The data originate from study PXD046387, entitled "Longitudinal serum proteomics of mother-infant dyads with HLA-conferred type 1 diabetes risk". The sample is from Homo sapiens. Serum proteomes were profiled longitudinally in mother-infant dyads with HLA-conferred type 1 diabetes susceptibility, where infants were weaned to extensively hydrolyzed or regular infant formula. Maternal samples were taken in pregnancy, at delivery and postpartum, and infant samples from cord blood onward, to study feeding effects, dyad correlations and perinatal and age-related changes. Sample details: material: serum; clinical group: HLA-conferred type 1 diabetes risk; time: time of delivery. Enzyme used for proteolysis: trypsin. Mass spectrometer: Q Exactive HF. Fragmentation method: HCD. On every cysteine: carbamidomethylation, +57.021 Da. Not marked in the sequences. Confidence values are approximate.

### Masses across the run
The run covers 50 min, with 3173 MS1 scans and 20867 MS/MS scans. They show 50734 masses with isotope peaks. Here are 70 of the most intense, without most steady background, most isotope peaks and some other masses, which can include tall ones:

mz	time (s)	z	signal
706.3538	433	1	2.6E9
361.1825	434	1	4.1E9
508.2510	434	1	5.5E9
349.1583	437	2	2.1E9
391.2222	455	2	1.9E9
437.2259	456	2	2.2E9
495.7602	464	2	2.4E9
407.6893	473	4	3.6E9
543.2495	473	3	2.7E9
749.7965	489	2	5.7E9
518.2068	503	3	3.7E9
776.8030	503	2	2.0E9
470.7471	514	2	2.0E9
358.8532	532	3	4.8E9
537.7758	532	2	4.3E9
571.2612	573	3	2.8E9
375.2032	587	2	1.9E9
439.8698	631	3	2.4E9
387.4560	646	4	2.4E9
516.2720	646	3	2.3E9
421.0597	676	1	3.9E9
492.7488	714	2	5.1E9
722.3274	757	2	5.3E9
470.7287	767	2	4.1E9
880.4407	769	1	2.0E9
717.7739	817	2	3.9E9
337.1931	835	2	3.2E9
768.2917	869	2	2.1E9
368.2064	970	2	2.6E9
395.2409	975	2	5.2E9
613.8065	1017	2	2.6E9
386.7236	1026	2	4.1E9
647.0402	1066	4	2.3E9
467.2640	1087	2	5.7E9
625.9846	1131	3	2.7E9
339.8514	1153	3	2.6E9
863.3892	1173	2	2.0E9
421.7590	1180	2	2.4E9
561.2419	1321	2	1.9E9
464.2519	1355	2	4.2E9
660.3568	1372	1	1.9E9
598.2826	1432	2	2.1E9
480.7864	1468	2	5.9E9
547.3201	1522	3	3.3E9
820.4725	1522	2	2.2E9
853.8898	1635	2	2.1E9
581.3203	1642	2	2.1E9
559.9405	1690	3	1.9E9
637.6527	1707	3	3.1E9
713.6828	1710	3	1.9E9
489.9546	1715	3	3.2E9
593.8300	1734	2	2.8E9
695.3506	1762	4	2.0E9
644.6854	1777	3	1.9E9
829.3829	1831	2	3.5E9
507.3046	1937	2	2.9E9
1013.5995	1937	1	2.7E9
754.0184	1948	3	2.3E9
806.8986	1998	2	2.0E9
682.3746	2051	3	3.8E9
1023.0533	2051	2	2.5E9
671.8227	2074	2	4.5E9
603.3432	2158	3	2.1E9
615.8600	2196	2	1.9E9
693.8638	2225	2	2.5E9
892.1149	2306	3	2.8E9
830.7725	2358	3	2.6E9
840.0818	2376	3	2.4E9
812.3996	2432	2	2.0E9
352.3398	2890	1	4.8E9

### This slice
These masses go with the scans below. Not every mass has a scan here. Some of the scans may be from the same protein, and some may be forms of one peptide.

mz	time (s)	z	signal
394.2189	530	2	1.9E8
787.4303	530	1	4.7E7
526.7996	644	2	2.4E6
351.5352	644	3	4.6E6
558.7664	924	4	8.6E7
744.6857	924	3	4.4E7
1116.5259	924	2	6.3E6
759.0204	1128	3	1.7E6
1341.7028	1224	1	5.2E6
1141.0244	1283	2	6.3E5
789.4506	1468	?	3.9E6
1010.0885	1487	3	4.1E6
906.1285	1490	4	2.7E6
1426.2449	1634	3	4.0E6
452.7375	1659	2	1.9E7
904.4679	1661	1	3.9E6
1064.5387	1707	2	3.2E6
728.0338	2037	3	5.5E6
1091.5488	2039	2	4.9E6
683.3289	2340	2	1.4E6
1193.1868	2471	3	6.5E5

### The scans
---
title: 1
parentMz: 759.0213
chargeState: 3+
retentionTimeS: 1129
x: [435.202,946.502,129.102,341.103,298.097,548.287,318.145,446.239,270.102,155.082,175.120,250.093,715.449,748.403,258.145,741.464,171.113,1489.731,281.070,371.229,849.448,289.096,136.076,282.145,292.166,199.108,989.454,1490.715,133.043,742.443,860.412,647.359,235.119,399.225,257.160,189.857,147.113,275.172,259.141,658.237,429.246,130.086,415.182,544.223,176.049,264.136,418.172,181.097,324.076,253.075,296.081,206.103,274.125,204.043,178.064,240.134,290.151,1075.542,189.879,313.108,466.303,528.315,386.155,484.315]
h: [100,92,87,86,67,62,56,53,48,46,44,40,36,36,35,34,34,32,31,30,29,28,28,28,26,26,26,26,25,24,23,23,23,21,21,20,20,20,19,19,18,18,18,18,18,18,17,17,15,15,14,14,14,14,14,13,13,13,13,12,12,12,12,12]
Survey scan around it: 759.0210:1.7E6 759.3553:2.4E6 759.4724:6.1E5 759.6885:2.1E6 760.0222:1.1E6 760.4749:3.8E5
Peak annotations: 147.113 (y1), 275.172 (y2), 435.202 (y3), 548.287 (y4), 647.359 (y5), 748.403 (y6), 849.448 (y7), 946.502 (y8), 1075.542 (y9), 1489.731 (y13), 204.043 (b1), 341.103 (b2), 658.237 (b5), 129.102 (y1-H2O), 130.086 (y1-NH3), 257.160 (y2-H2O), 258.145 (y2-NH3), 418.172 (y3-NH3), 176.049 (a1), 313.108 (a2), 318.145 (internal-PGY), 399.225 (internal-PTTV), 415.182 (internal-PTTD), 446.239 (internal-PGYK), 544.223 (internal-PTTDE), 133.043 (immonium C(cam)), 136.076 (immonium Y)
Candidate sequences:
* [Carbamyl]-CHPGYKPTTDEPTTVICQK | 90%
From: C4b-binding protein alpha chain (C4BPA, P04003)

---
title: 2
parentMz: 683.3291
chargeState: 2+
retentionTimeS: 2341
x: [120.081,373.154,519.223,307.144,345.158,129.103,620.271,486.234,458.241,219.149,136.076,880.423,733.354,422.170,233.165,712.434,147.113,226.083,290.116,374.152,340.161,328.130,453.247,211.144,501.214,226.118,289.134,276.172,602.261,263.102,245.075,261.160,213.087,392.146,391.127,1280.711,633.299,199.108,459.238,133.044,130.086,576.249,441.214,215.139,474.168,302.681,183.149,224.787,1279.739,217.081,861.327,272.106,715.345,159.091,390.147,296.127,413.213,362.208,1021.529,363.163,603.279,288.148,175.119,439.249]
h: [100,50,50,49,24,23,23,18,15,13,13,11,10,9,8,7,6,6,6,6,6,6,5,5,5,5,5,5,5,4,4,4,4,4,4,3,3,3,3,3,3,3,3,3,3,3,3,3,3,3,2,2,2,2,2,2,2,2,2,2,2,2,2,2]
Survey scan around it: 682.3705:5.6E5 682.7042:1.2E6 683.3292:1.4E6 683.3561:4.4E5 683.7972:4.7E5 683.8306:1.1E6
Peak annotations: 147.113 (y1), 307.144 (y2), 422.170 (y3), 519.223 (y4), 620.271 (y5), 733.354 (y6), 880.423 (y7), 226.083 (b2), 373.154 (b3), 486.234 (b4), 633.299 (b5), 129.103 (y1-H2O), 130.086 (y1-NH3), 289.134 (y2-H2O), 290.116 (y2-NH3), 501.214 (y4-H2O), 602.261 (y5-H2O), 715.345 (y6-H2O), 345.158 (a3), 458.241 (a4), 199.108 (internal-TP), 213.087 (internal-PD), 215.139 (internal-LT), 233.165 (internal-FL-CO), 261.160 (internal-FL), 362.208 (internal-FLT), 474.168 (internal-TPDC), 120.081 (immonium F), 133.044 (immonium C(cam))
Candidate sequences:
* [Glu->pyro-Glu]-ENFLFLTPDCK | 75%
* none of these | 25%
From: Kininogen-1 (KNG1, P01042), if the peptide is right

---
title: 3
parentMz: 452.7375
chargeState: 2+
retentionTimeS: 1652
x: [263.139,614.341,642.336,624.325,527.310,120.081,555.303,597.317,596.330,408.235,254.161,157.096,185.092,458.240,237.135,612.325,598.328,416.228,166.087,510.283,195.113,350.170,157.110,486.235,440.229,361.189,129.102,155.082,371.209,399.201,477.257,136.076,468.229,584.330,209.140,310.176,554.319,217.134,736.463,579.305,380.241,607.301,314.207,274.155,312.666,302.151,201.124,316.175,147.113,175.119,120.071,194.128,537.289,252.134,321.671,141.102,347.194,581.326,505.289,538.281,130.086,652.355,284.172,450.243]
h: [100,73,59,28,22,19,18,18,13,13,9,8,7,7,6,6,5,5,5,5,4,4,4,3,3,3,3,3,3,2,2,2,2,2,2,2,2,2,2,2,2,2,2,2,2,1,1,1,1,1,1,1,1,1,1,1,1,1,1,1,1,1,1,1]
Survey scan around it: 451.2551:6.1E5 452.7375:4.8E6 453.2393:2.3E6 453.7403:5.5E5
Peak annotations: 166.087 (y1), 263.139 (y2), 350.170 (y3), 254.161 (b2), 408.235 (b4), 555.303 (b5), 642.336 (b6), 321.671 (b6^2), 237.135 (b2-NH3), 537.289 (b5-H2O), 538.281 (b5-NH3), 624.325 (b6-H2O), 312.666 (b6-H2O^2), 361.189 (b7-H2O^2), 380.241 (a4), 527.310 (a5), 614.341 (a6), 155.082 (internal-PG), 157.096 (internal-SP-CO), 185.092 (internal-SP), 195.113 (internal-PP), 252.134 (internal-PPG), 302.151 (internal-PGF), 399.201 (internal-PPGF), 486.235 (internal-PPGFS), 120.081 (immonium F)
Candidate sequences:
* RPPGFSPF | 98%
From: Kininogen-1 (KNG1, P01042)

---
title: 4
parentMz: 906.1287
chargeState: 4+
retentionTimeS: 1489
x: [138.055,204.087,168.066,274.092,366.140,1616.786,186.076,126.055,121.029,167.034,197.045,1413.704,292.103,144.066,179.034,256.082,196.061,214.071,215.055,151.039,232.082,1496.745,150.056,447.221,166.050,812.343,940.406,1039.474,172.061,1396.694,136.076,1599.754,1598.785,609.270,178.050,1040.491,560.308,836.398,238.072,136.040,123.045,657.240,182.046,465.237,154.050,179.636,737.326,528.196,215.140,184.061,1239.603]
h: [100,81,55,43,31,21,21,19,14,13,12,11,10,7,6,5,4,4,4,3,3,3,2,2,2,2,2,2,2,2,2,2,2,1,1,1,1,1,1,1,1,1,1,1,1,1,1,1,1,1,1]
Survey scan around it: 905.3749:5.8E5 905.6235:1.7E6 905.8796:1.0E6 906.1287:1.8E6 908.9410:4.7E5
Peak annotations: 609.270 (y5), 737.326 (y6), 836.398 (y7), 215.140 (b2), 465.237 (b4), 447.221 (b4-H2O), 560.308 (b5-H2O), 138.055 (oxonium HexNAc fragment), 144.066 (oxonium HexNAc fragment), 168.066 (oxonium HexNAc-2H2O), 186.076 (oxonium HexNAc-H2O), 204.087 (oxonium HexNAc), 274.092 (oxonium NeuAc-H2O), 292.103 (oxonium NeuAc), 366.140 (oxonium HexHexNAc), 528.196 (oxonium Hex2HexNAc), 657.240 (oxonium HexHexNAcNeuAc), 1413.704 (Y0), 1616.786 (Y1), 136.076 (immonium Y)
Candidate sequences:
* ITYSIVQTNCSK plus an N-glycan near 2206 Da; its composition is open, taking the precursor as the M+2 isotope peak | 90%
From: Kininogen-1 (KNG1, P01042)

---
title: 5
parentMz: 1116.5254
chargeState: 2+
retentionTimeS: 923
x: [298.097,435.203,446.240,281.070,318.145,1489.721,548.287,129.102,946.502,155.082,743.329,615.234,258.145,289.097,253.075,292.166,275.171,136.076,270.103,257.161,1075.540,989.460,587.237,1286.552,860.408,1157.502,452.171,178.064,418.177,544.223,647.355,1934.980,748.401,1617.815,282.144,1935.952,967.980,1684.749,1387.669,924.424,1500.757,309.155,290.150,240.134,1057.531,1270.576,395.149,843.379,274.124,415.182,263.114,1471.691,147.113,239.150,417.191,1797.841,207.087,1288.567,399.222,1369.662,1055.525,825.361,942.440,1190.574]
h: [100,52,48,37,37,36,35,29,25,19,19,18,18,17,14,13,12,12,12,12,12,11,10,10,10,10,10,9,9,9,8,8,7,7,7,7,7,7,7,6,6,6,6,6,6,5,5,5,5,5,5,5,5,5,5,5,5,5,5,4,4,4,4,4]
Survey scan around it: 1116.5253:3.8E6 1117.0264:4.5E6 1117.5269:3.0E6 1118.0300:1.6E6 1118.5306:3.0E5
Relative to scan 1, this peptide measures about 43.01 Da lighter. The peaks in common include that scan's y2, y3, y4, y5, y6, y8, y9 and y13. Shifted by that mass: that scan's b2 to 298.097, b5 to 615.234.
Peak annotations: 147.113 (y1), 275.171 (y2), 435.203 (y3), 548.287 (y4), 647.355 (y5), 748.401 (y6), 946.502 (y8), 1075.540 (y9), 1190.574 (y10), 1489.721 (y13), 1617.815 (y14), 967.980 (y17^2), 298.097 (b2), 395.149 (b3), 452.171 (b4), 615.234 (b5), 743.329 (b6), 1157.502 (b10), 1286.552 (b11), 1684.749 (b15), 1797.841 (b16), 129.102 (y1-H2O), 257.161 (y2-H2O), 258.145 (y2-NH3), 417.191 (y3-H2O), 418.177 (y3-NH3), 1057.531 (y9-H2O), 270.103 (a2), 587.237 (a5), 155.082 (internal-PG), 274.124 (internal-IC), 289.097 (internal-CQ), 292.166 (internal-YK), 318.145 (internal-PGY), 399.222 (internal-PTTV), 415.182 (internal-PTTD), 446.240 (internal-PGYK), 544.223 (internal-PTTDE), 136.076 (immonium Y)
Candidate sequences:
* CHPGYKPTTDEPTTVICQK | 99%
From: C4b-binding protein alpha chain (C4BPA, P04003)

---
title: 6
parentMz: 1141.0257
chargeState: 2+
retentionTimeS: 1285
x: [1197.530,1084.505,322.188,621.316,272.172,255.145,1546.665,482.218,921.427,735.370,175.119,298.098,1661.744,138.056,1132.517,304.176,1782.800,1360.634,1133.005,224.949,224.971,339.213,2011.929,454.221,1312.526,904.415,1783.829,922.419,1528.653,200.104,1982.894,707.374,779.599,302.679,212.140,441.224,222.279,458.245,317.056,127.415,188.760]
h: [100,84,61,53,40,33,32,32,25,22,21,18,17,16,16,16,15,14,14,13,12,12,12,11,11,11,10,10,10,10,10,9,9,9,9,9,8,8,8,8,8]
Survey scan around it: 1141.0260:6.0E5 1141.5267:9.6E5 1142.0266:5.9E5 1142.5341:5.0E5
Peak annotations: 175.119 (y1), 272.172 (y2), 458.245 (y3), 621.316 (y4), 921.427 (y7), 1197.530 (y9), 1546.665 (y12), 322.188 (b3), 482.218 (b4), 735.370 (b6), 1084.505 (b9), 1360.634 (b11), 255.145 (y2-NH3), 441.224 (y3-NH3), 1528.653 (y12-H2O), 1782.800 (y14-NH3), 304.176 (b3-H2O), 454.221 (a4), 707.374 (a6), 1132.517 (precursor-NH3^2), 298.098 (internal-HC)
Candidate sequences:
* AIHCPRPHDFENGEYWPR | 99%
From: Complement factor B (CFB, P00751)

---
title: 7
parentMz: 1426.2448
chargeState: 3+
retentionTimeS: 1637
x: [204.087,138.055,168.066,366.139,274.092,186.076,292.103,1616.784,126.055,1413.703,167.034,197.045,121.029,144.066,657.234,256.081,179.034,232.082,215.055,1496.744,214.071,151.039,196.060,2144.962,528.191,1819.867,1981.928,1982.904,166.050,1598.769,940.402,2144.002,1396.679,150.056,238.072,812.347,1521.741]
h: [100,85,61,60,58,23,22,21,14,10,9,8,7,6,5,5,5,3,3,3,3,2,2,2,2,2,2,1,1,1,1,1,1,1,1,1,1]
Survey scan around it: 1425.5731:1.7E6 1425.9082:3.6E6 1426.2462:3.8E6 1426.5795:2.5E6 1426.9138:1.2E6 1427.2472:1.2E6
Peak annotations: no assignments
Candidate sequences: not identified

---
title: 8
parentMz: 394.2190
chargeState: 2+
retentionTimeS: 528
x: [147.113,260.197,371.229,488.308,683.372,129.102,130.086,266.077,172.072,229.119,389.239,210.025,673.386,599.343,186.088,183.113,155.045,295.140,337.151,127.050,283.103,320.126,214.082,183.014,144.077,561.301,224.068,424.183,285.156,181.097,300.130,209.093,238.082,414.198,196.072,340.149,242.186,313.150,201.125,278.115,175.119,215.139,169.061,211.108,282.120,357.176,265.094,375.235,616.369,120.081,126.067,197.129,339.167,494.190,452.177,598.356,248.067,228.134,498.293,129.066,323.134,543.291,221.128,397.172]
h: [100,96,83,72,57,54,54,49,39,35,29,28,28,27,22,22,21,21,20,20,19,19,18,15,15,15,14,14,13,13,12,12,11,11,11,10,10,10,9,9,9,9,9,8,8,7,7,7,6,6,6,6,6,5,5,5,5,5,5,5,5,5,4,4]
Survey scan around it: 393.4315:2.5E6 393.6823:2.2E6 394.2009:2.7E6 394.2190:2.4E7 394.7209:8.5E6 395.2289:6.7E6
Peak annotations: 147.113 (y1), 260.197 (y2), 389.239 (y3), 488.308 (y4), 616.369 (y5), 673.386 (y6), 172.072 (b2), 300.130 (b3), 129.102 (y1-H2O), 130.086 (y1-NH3), 242.186 (y2-H2O), 371.229 (y3-H2O), 598.356 (y5-H2O), 599.343 (y5-NH3), 155.045 (b2-NH3), 282.120 (b3-H2O), 283.103 (b3-NH3), 144.077 (a2), 186.088 (internal-GQ), 201.125 (internal-VE-CO), 211.108 (internal-VE-H2O), 228.134 (internal-QV), 229.119 (internal-VE), 285.156 (internal-GQV), 339.167 (internal-QVE-H2O), 357.176 (internal-QVE), 414.198 (internal-GQVE)
Candidate sequences:
* NGQVEIK | 99%
From: C4b-binding protein alpha chain (C4BPA, P04003)

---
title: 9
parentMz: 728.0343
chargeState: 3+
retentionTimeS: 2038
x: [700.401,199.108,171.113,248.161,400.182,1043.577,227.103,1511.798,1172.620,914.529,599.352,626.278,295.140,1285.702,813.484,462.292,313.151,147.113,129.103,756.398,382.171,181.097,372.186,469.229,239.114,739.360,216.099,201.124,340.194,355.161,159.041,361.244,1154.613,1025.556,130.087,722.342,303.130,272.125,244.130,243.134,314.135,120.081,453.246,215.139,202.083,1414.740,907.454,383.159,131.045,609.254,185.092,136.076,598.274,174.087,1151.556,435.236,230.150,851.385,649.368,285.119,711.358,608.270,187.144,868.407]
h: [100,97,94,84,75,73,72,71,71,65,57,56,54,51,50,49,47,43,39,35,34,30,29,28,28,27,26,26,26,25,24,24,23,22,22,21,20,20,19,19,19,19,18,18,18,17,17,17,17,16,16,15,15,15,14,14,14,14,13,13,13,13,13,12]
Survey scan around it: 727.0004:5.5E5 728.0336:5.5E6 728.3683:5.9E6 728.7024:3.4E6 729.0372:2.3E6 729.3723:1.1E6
Peak annotations: 147.113 (y1), 248.161 (y2), 361.244 (y3), 462.292 (y4), 599.352 (y5), 700.401 (y6), 813.484 (y7), 914.529 (y8), 1043.577 (y9), 1172.620 (y10), 1285.702 (y11), 1414.740 (y12), 1511.798 (y13), 756.398 (y13^2), 907.454 (y16^2), 159.041 (b1), 272.125 (b2), 129.103 (y1-H2O), 130.087 (y1-NH3), 230.150 (y2-H2O), 1025.556 (y9-H2O), 1154.613 (y10-H2O), 131.045 (a1), 244.130 (a2), 171.113 (internal-PT-CO), 174.087 (internal-NS-CO), 181.097 (internal-PT-H2O), 185.092 (internal-SP), 187.144 (internal-TL-CO), 199.108 (internal-PT), 202.083 (internal-NS), 215.139 (internal-TL), 216.099 (internal-TN), 227.103 (internal-PE), 239.114 (internal-TH), 243.134 (internal-EL), 285.119 (internal-TNS-H2O), 295.140 (internal-PTN-H2O), 303.130 (internal-TNS), 313.151 (internal-PTN), 314.135 (internal-SPE), 400.182 (internal-PTNS), 453.246 (internal-TLTH), 469.229 (internal-PELE), 598.274 (internal-PELEE), 626.278 (internal-PTNSPE)
Candidate sequences:
* [Carbamyl]-DIPTNSPELEETLTHTITK | 90%
From: Kininogen-1 (KNG1, P01042)

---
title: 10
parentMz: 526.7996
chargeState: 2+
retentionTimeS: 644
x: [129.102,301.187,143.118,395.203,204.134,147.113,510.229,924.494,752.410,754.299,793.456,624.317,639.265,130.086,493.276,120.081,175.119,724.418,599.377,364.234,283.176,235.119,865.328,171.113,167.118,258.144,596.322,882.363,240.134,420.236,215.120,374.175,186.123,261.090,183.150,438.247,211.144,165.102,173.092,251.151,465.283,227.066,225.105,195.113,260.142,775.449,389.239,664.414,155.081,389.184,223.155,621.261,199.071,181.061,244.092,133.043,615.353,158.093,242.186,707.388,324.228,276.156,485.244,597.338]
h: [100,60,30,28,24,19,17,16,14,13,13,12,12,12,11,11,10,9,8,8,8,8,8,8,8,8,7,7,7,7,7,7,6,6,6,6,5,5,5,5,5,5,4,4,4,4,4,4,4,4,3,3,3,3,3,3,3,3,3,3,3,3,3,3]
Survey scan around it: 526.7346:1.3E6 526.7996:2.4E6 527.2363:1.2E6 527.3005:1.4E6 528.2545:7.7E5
Peak annotations: 147.113 (y1), 204.134 (y2), 301.187 (y3), 438.247 (y4), 664.414 (y6), 793.456 (y7), 924.494 (y8), 260.142 (b2), 389.184 (b3), 615.353 (b5), 752.410 (b6), 129.102 (y1-H2O), 130.086 (y1-NH3), 186.123 (y2-H2O), 283.176 (y3-H2O), 420.236 (y4-H2O), 775.449 (y7-H2O), 485.244 (b4-NH3), 597.338 (b5-H2O), 724.418 (a6), 364.234 (internal-ILH), 374.175 (internal-MEI), 493.276 (internal-EILH)
Candidate sequences:
* KMEILHPGK | 99%
From: Complement component C6 (C6, P13671)

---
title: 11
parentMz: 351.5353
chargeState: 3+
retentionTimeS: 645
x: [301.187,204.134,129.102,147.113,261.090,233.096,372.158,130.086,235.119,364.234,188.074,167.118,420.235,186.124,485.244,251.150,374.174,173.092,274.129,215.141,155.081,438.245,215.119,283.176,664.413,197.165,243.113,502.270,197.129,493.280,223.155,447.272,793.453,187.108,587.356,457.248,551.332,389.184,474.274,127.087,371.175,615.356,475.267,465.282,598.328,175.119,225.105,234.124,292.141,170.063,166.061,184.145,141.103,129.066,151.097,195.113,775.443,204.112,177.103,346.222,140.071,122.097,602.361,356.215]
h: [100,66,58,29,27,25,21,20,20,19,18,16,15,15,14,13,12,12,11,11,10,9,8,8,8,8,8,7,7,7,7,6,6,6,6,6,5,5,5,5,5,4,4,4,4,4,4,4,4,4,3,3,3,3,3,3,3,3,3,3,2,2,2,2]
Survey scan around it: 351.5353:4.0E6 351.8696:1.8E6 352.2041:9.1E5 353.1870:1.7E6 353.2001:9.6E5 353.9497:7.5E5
Same neutral mass as scan 10, at another charge and at about the same time. The peaks in common include that scan's b3, b5, y1, y2, y3, y4, y6 and y7.
Peak annotations: 147.113 (y1), 204.134 (y2), 301.187 (y3), 151.097 (y3^2), 438.245 (y4), 551.332 (y5), 664.413 (y6), 793.453 (y7), 389.184 (b3), 502.270 (b4), 615.356 (b5), 129.102 (y1-H2O), 130.086 (y1-NH3), 186.124 (y2-H2O), 187.108 (y2-NH3), 283.176 (y3-H2O), 420.235 (y4-H2O), 775.443 (y7-H2O), 243.113 (b2-NH3), 371.175 (b3-H2O), 372.158 (b3-NH3), 485.244 (b4-NH3), 598.328 (b5-NH3), 474.274 (a4), 587.356 (a5), 127.087 (internal-PG-CO), 155.081 (internal-PG), 223.155 (internal-LH-CO), 233.096 (internal-ME-CO), 235.119 (internal-HP), 251.150 (internal-LH), 261.090 (internal-ME), 292.141 (internal-HPG), 356.215 (internal-EIL), 364.234 (internal-ILH), 374.174 (internal-MEI), 493.280 (internal-EILH)
Candidate sequences:
* KMEILHPGK | 99%
From: Complement component C6 (C6, P13671)

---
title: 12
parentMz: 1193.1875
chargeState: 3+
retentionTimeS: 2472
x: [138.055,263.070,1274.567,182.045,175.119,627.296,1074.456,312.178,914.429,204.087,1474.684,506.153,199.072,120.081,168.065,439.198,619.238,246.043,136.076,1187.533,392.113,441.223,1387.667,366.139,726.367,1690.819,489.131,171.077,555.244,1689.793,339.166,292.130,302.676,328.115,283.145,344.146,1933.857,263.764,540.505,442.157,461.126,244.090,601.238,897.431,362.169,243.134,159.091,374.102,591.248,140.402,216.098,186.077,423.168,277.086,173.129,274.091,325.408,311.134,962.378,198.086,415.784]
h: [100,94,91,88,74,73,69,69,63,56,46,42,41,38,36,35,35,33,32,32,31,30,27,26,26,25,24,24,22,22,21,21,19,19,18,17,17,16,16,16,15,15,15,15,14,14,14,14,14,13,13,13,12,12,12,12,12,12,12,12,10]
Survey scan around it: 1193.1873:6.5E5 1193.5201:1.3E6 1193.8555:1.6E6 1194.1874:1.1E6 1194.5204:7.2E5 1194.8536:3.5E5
Peak annotations: 175.119 (y1), 312.178 (y2), 441.223 (y3), 627.296 (y4), 726.367 (y5), 914.429 (y7), 1074.456 (y8), 1187.533 (y9), 1274.567 (y10), 1387.667 (y11), 1474.684 (y12), 1689.793 (y14), 1933.857 (y16), 263.070 (b2), 392.113 (b3), 506.153 (b4), 619.238 (b5), 962.378 (b8), 199.072 (b2-CH4SO), 328.115 (b3-CH4SO), 374.102 (b3-H2O), 442.157 (b4-CH4SO), 489.131 (b4-NH3), 555.244 (b5-CH4SO), 601.238 (b5-H2O), 591.248 (a5), 198.086 (internal-SQ-H2O), 216.098 (internal-SQ), 243.134 (internal-LE), 277.086 (internal-M[Oxidation]E), 292.130 (internal-YQ), 344.146 (internal-EDV), 362.169 (internal-DVF), 423.168 (internal-YQM), 439.198 (internal-FYQ), 120.081 (immonium F), 136.076 (immonium Y), 159.091 (immonium W)
Candidate sequences:
* DM[Oxidation]ENLEDVFYQMIDESQSLSLCGMVWEHR | 99%
From: Complement factor B (CFB, P00751)

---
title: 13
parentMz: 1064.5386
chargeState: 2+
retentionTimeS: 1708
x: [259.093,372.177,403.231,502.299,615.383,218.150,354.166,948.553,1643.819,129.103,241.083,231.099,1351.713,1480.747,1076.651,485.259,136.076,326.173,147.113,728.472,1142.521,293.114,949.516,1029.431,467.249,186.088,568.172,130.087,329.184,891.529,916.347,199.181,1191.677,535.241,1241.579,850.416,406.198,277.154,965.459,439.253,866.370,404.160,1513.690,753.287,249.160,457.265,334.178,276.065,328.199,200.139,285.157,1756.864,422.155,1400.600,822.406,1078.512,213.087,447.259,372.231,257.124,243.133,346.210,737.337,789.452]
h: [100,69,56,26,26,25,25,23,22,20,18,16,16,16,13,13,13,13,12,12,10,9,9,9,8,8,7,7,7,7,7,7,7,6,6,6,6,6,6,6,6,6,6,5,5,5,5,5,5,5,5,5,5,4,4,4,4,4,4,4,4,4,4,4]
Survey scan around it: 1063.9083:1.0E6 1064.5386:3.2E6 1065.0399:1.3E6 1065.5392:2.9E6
Peak annotations: 147.113 (y1), 218.150 (y2), 346.210 (y3), 403.231 (y4), 502.299 (y5), 615.383 (y6), 728.472 (y7), 891.529 (y8), 948.553 (y9), 1076.651 (y10), 1191.677 (y11), 1351.713 (y12), 1480.747 (y13), 1643.819 (y14), 822.406 (y14^2), 259.093 (b2), 372.177 (b3), 485.259 (b4), 1400.600 (b11), 1513.690 (b12), 129.103 (y1-H2O), 130.087 (y1-NH3), 200.139 (y2-H2O), 328.199 (y3-H2O), 329.184 (y3-NH3), 241.083 (b2-H2O), 354.166 (b3-H2O), 467.249 (b4-H2O), 231.099 (a2), 457.265 (a4), 186.088 (internal-GQ), 243.133 (internal-EI), 249.160 (internal-IY-CO), 257.124 (internal-GQA), 276.065 (internal-CD), 277.154 (internal-IY), 285.157 (internal-VGQ), 293.114 (internal-YE), 334.178 (internal-GYI), 404.160 (internal-CDK), 406.198 (internal-IYE), 447.259 (internal-GYIL), 568.172 (internal-YECD), 136.076 (immonium Y)
Candidate sequences:
* EEIIYECDKGYILVGQAK | 99%
From: C4b-binding protein alpha chain (C4BPA, P04003)

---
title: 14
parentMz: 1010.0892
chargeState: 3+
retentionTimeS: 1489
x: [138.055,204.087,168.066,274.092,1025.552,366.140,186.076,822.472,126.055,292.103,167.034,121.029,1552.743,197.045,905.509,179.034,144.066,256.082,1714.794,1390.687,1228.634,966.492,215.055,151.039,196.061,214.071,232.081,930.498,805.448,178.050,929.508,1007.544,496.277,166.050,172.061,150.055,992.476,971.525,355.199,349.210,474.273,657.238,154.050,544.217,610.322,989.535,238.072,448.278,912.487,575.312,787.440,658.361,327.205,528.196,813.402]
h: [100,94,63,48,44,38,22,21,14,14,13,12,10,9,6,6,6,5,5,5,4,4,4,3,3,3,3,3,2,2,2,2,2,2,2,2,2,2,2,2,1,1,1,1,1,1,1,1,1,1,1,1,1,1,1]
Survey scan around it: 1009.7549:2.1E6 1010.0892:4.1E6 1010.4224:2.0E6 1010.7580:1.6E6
Peak annotations: 349.210 (y3), 496.277 (y4), 610.322 (y5), 327.205 (b3), 474.273 (b4), 658.361 (b6-H2O), 138.055 (oxonium HexNAc fragment), 144.066 (oxonium HexNAc fragment), 168.066 (oxonium HexNAc-2H2O), 186.076 (oxonium HexNAc-H2O), 204.087 (oxonium HexNAc), 274.092 (oxonium NeuAc-H2O), 292.103 (oxonium NeuAc), 366.140 (oxonium HexHexNAc), 528.196 (oxonium Hex2HexNAc), 657.238 (oxonium HexHexNAcNeuAc), 822.472 (Y0), 1025.552 (Y1), 1228.634 (Y2), 1390.687 (Y3), 1552.743 (Y4), 1714.794 (Y5)
Candidate sequences:
* VLN[Glycan:HexNAc4Hex5NeuAc2]FTTK via the M+1 peak | 90%
From: Complement component C6 (C6, P13671)

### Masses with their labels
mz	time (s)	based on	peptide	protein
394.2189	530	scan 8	NGQVEIK	C4BPA
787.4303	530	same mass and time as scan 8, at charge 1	NGQVEIK	C4BPA
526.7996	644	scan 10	KMEILHPGK	C6
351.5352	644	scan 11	KMEILHPGK	C6
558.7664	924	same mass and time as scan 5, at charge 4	CHPGYKPTTDEPTTVICQK	C4BPA
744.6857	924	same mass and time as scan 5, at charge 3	CHPGYKPTTDEPTTVICQK	C4BPA
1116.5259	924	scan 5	CHPGYKPTTDEPTTVICQK	C4BPA
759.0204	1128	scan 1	[Carbamyl]-CHPGYKPTTDEPTTVICQK	C4BPA
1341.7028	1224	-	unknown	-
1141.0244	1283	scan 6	AIHCPRPHDFENGEYWPR	CFB
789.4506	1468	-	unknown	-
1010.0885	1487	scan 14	VLN[Glycan:HexNAc4Hex5NeuAc2]FTTK via the M+1 peak	C6
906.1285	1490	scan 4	ITYSIVQTNCSK plus an N-glycan near 2206 Da; its composition is open, taking the precursor as the M+2 isotope peak	KNG1
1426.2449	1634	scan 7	unknown	-
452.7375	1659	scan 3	RPPGFSPF	KNG1
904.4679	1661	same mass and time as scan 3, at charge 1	RPPGFSPF	KNG1
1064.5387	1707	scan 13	EEIIYECDKGYILVGQAK	C4BPA
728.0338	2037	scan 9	[Carbamyl]-DIPTNSPELEETLTHTITK	KNG1
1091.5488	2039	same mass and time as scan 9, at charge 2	[Carbamyl]-DIPTNSPELEETLTHTITK	KNG1
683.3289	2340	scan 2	[Glu->pyro-Glu]-ENFLFLTPDCK (uncertain)	KNG1, if the peptide is right
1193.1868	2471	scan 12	DM[Oxidation]ENLEDVFYQMIDESQSLSLCGMVWEHR	CFB

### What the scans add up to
- Scans 1, 5, 8 and 13: 3 peptides of C4b-binding protein alpha chain (C4BPA, P04003). These scans cover residues 121-127, 332-350 and 448-465 of its 597 residues.
- Scans 3, 4 and 9: 3 peptides of Kininogen-1 (KNG1, P01042). These scans cover residues 197-208, 270-288 and 381-388 of its 644 residues. Scan 2 may belong here too.
- Scans 6 and 12: 2 peptides of Complement factor B (CFB, P00751). These scans cover residues 100-117 and 457-485 of its 764 residues.
- Scans 10, 11 and 14: 2 peptides of Complement component C6 (C6, P13671). These scans cover residues 322-328 and 923-931 of its 934 residues.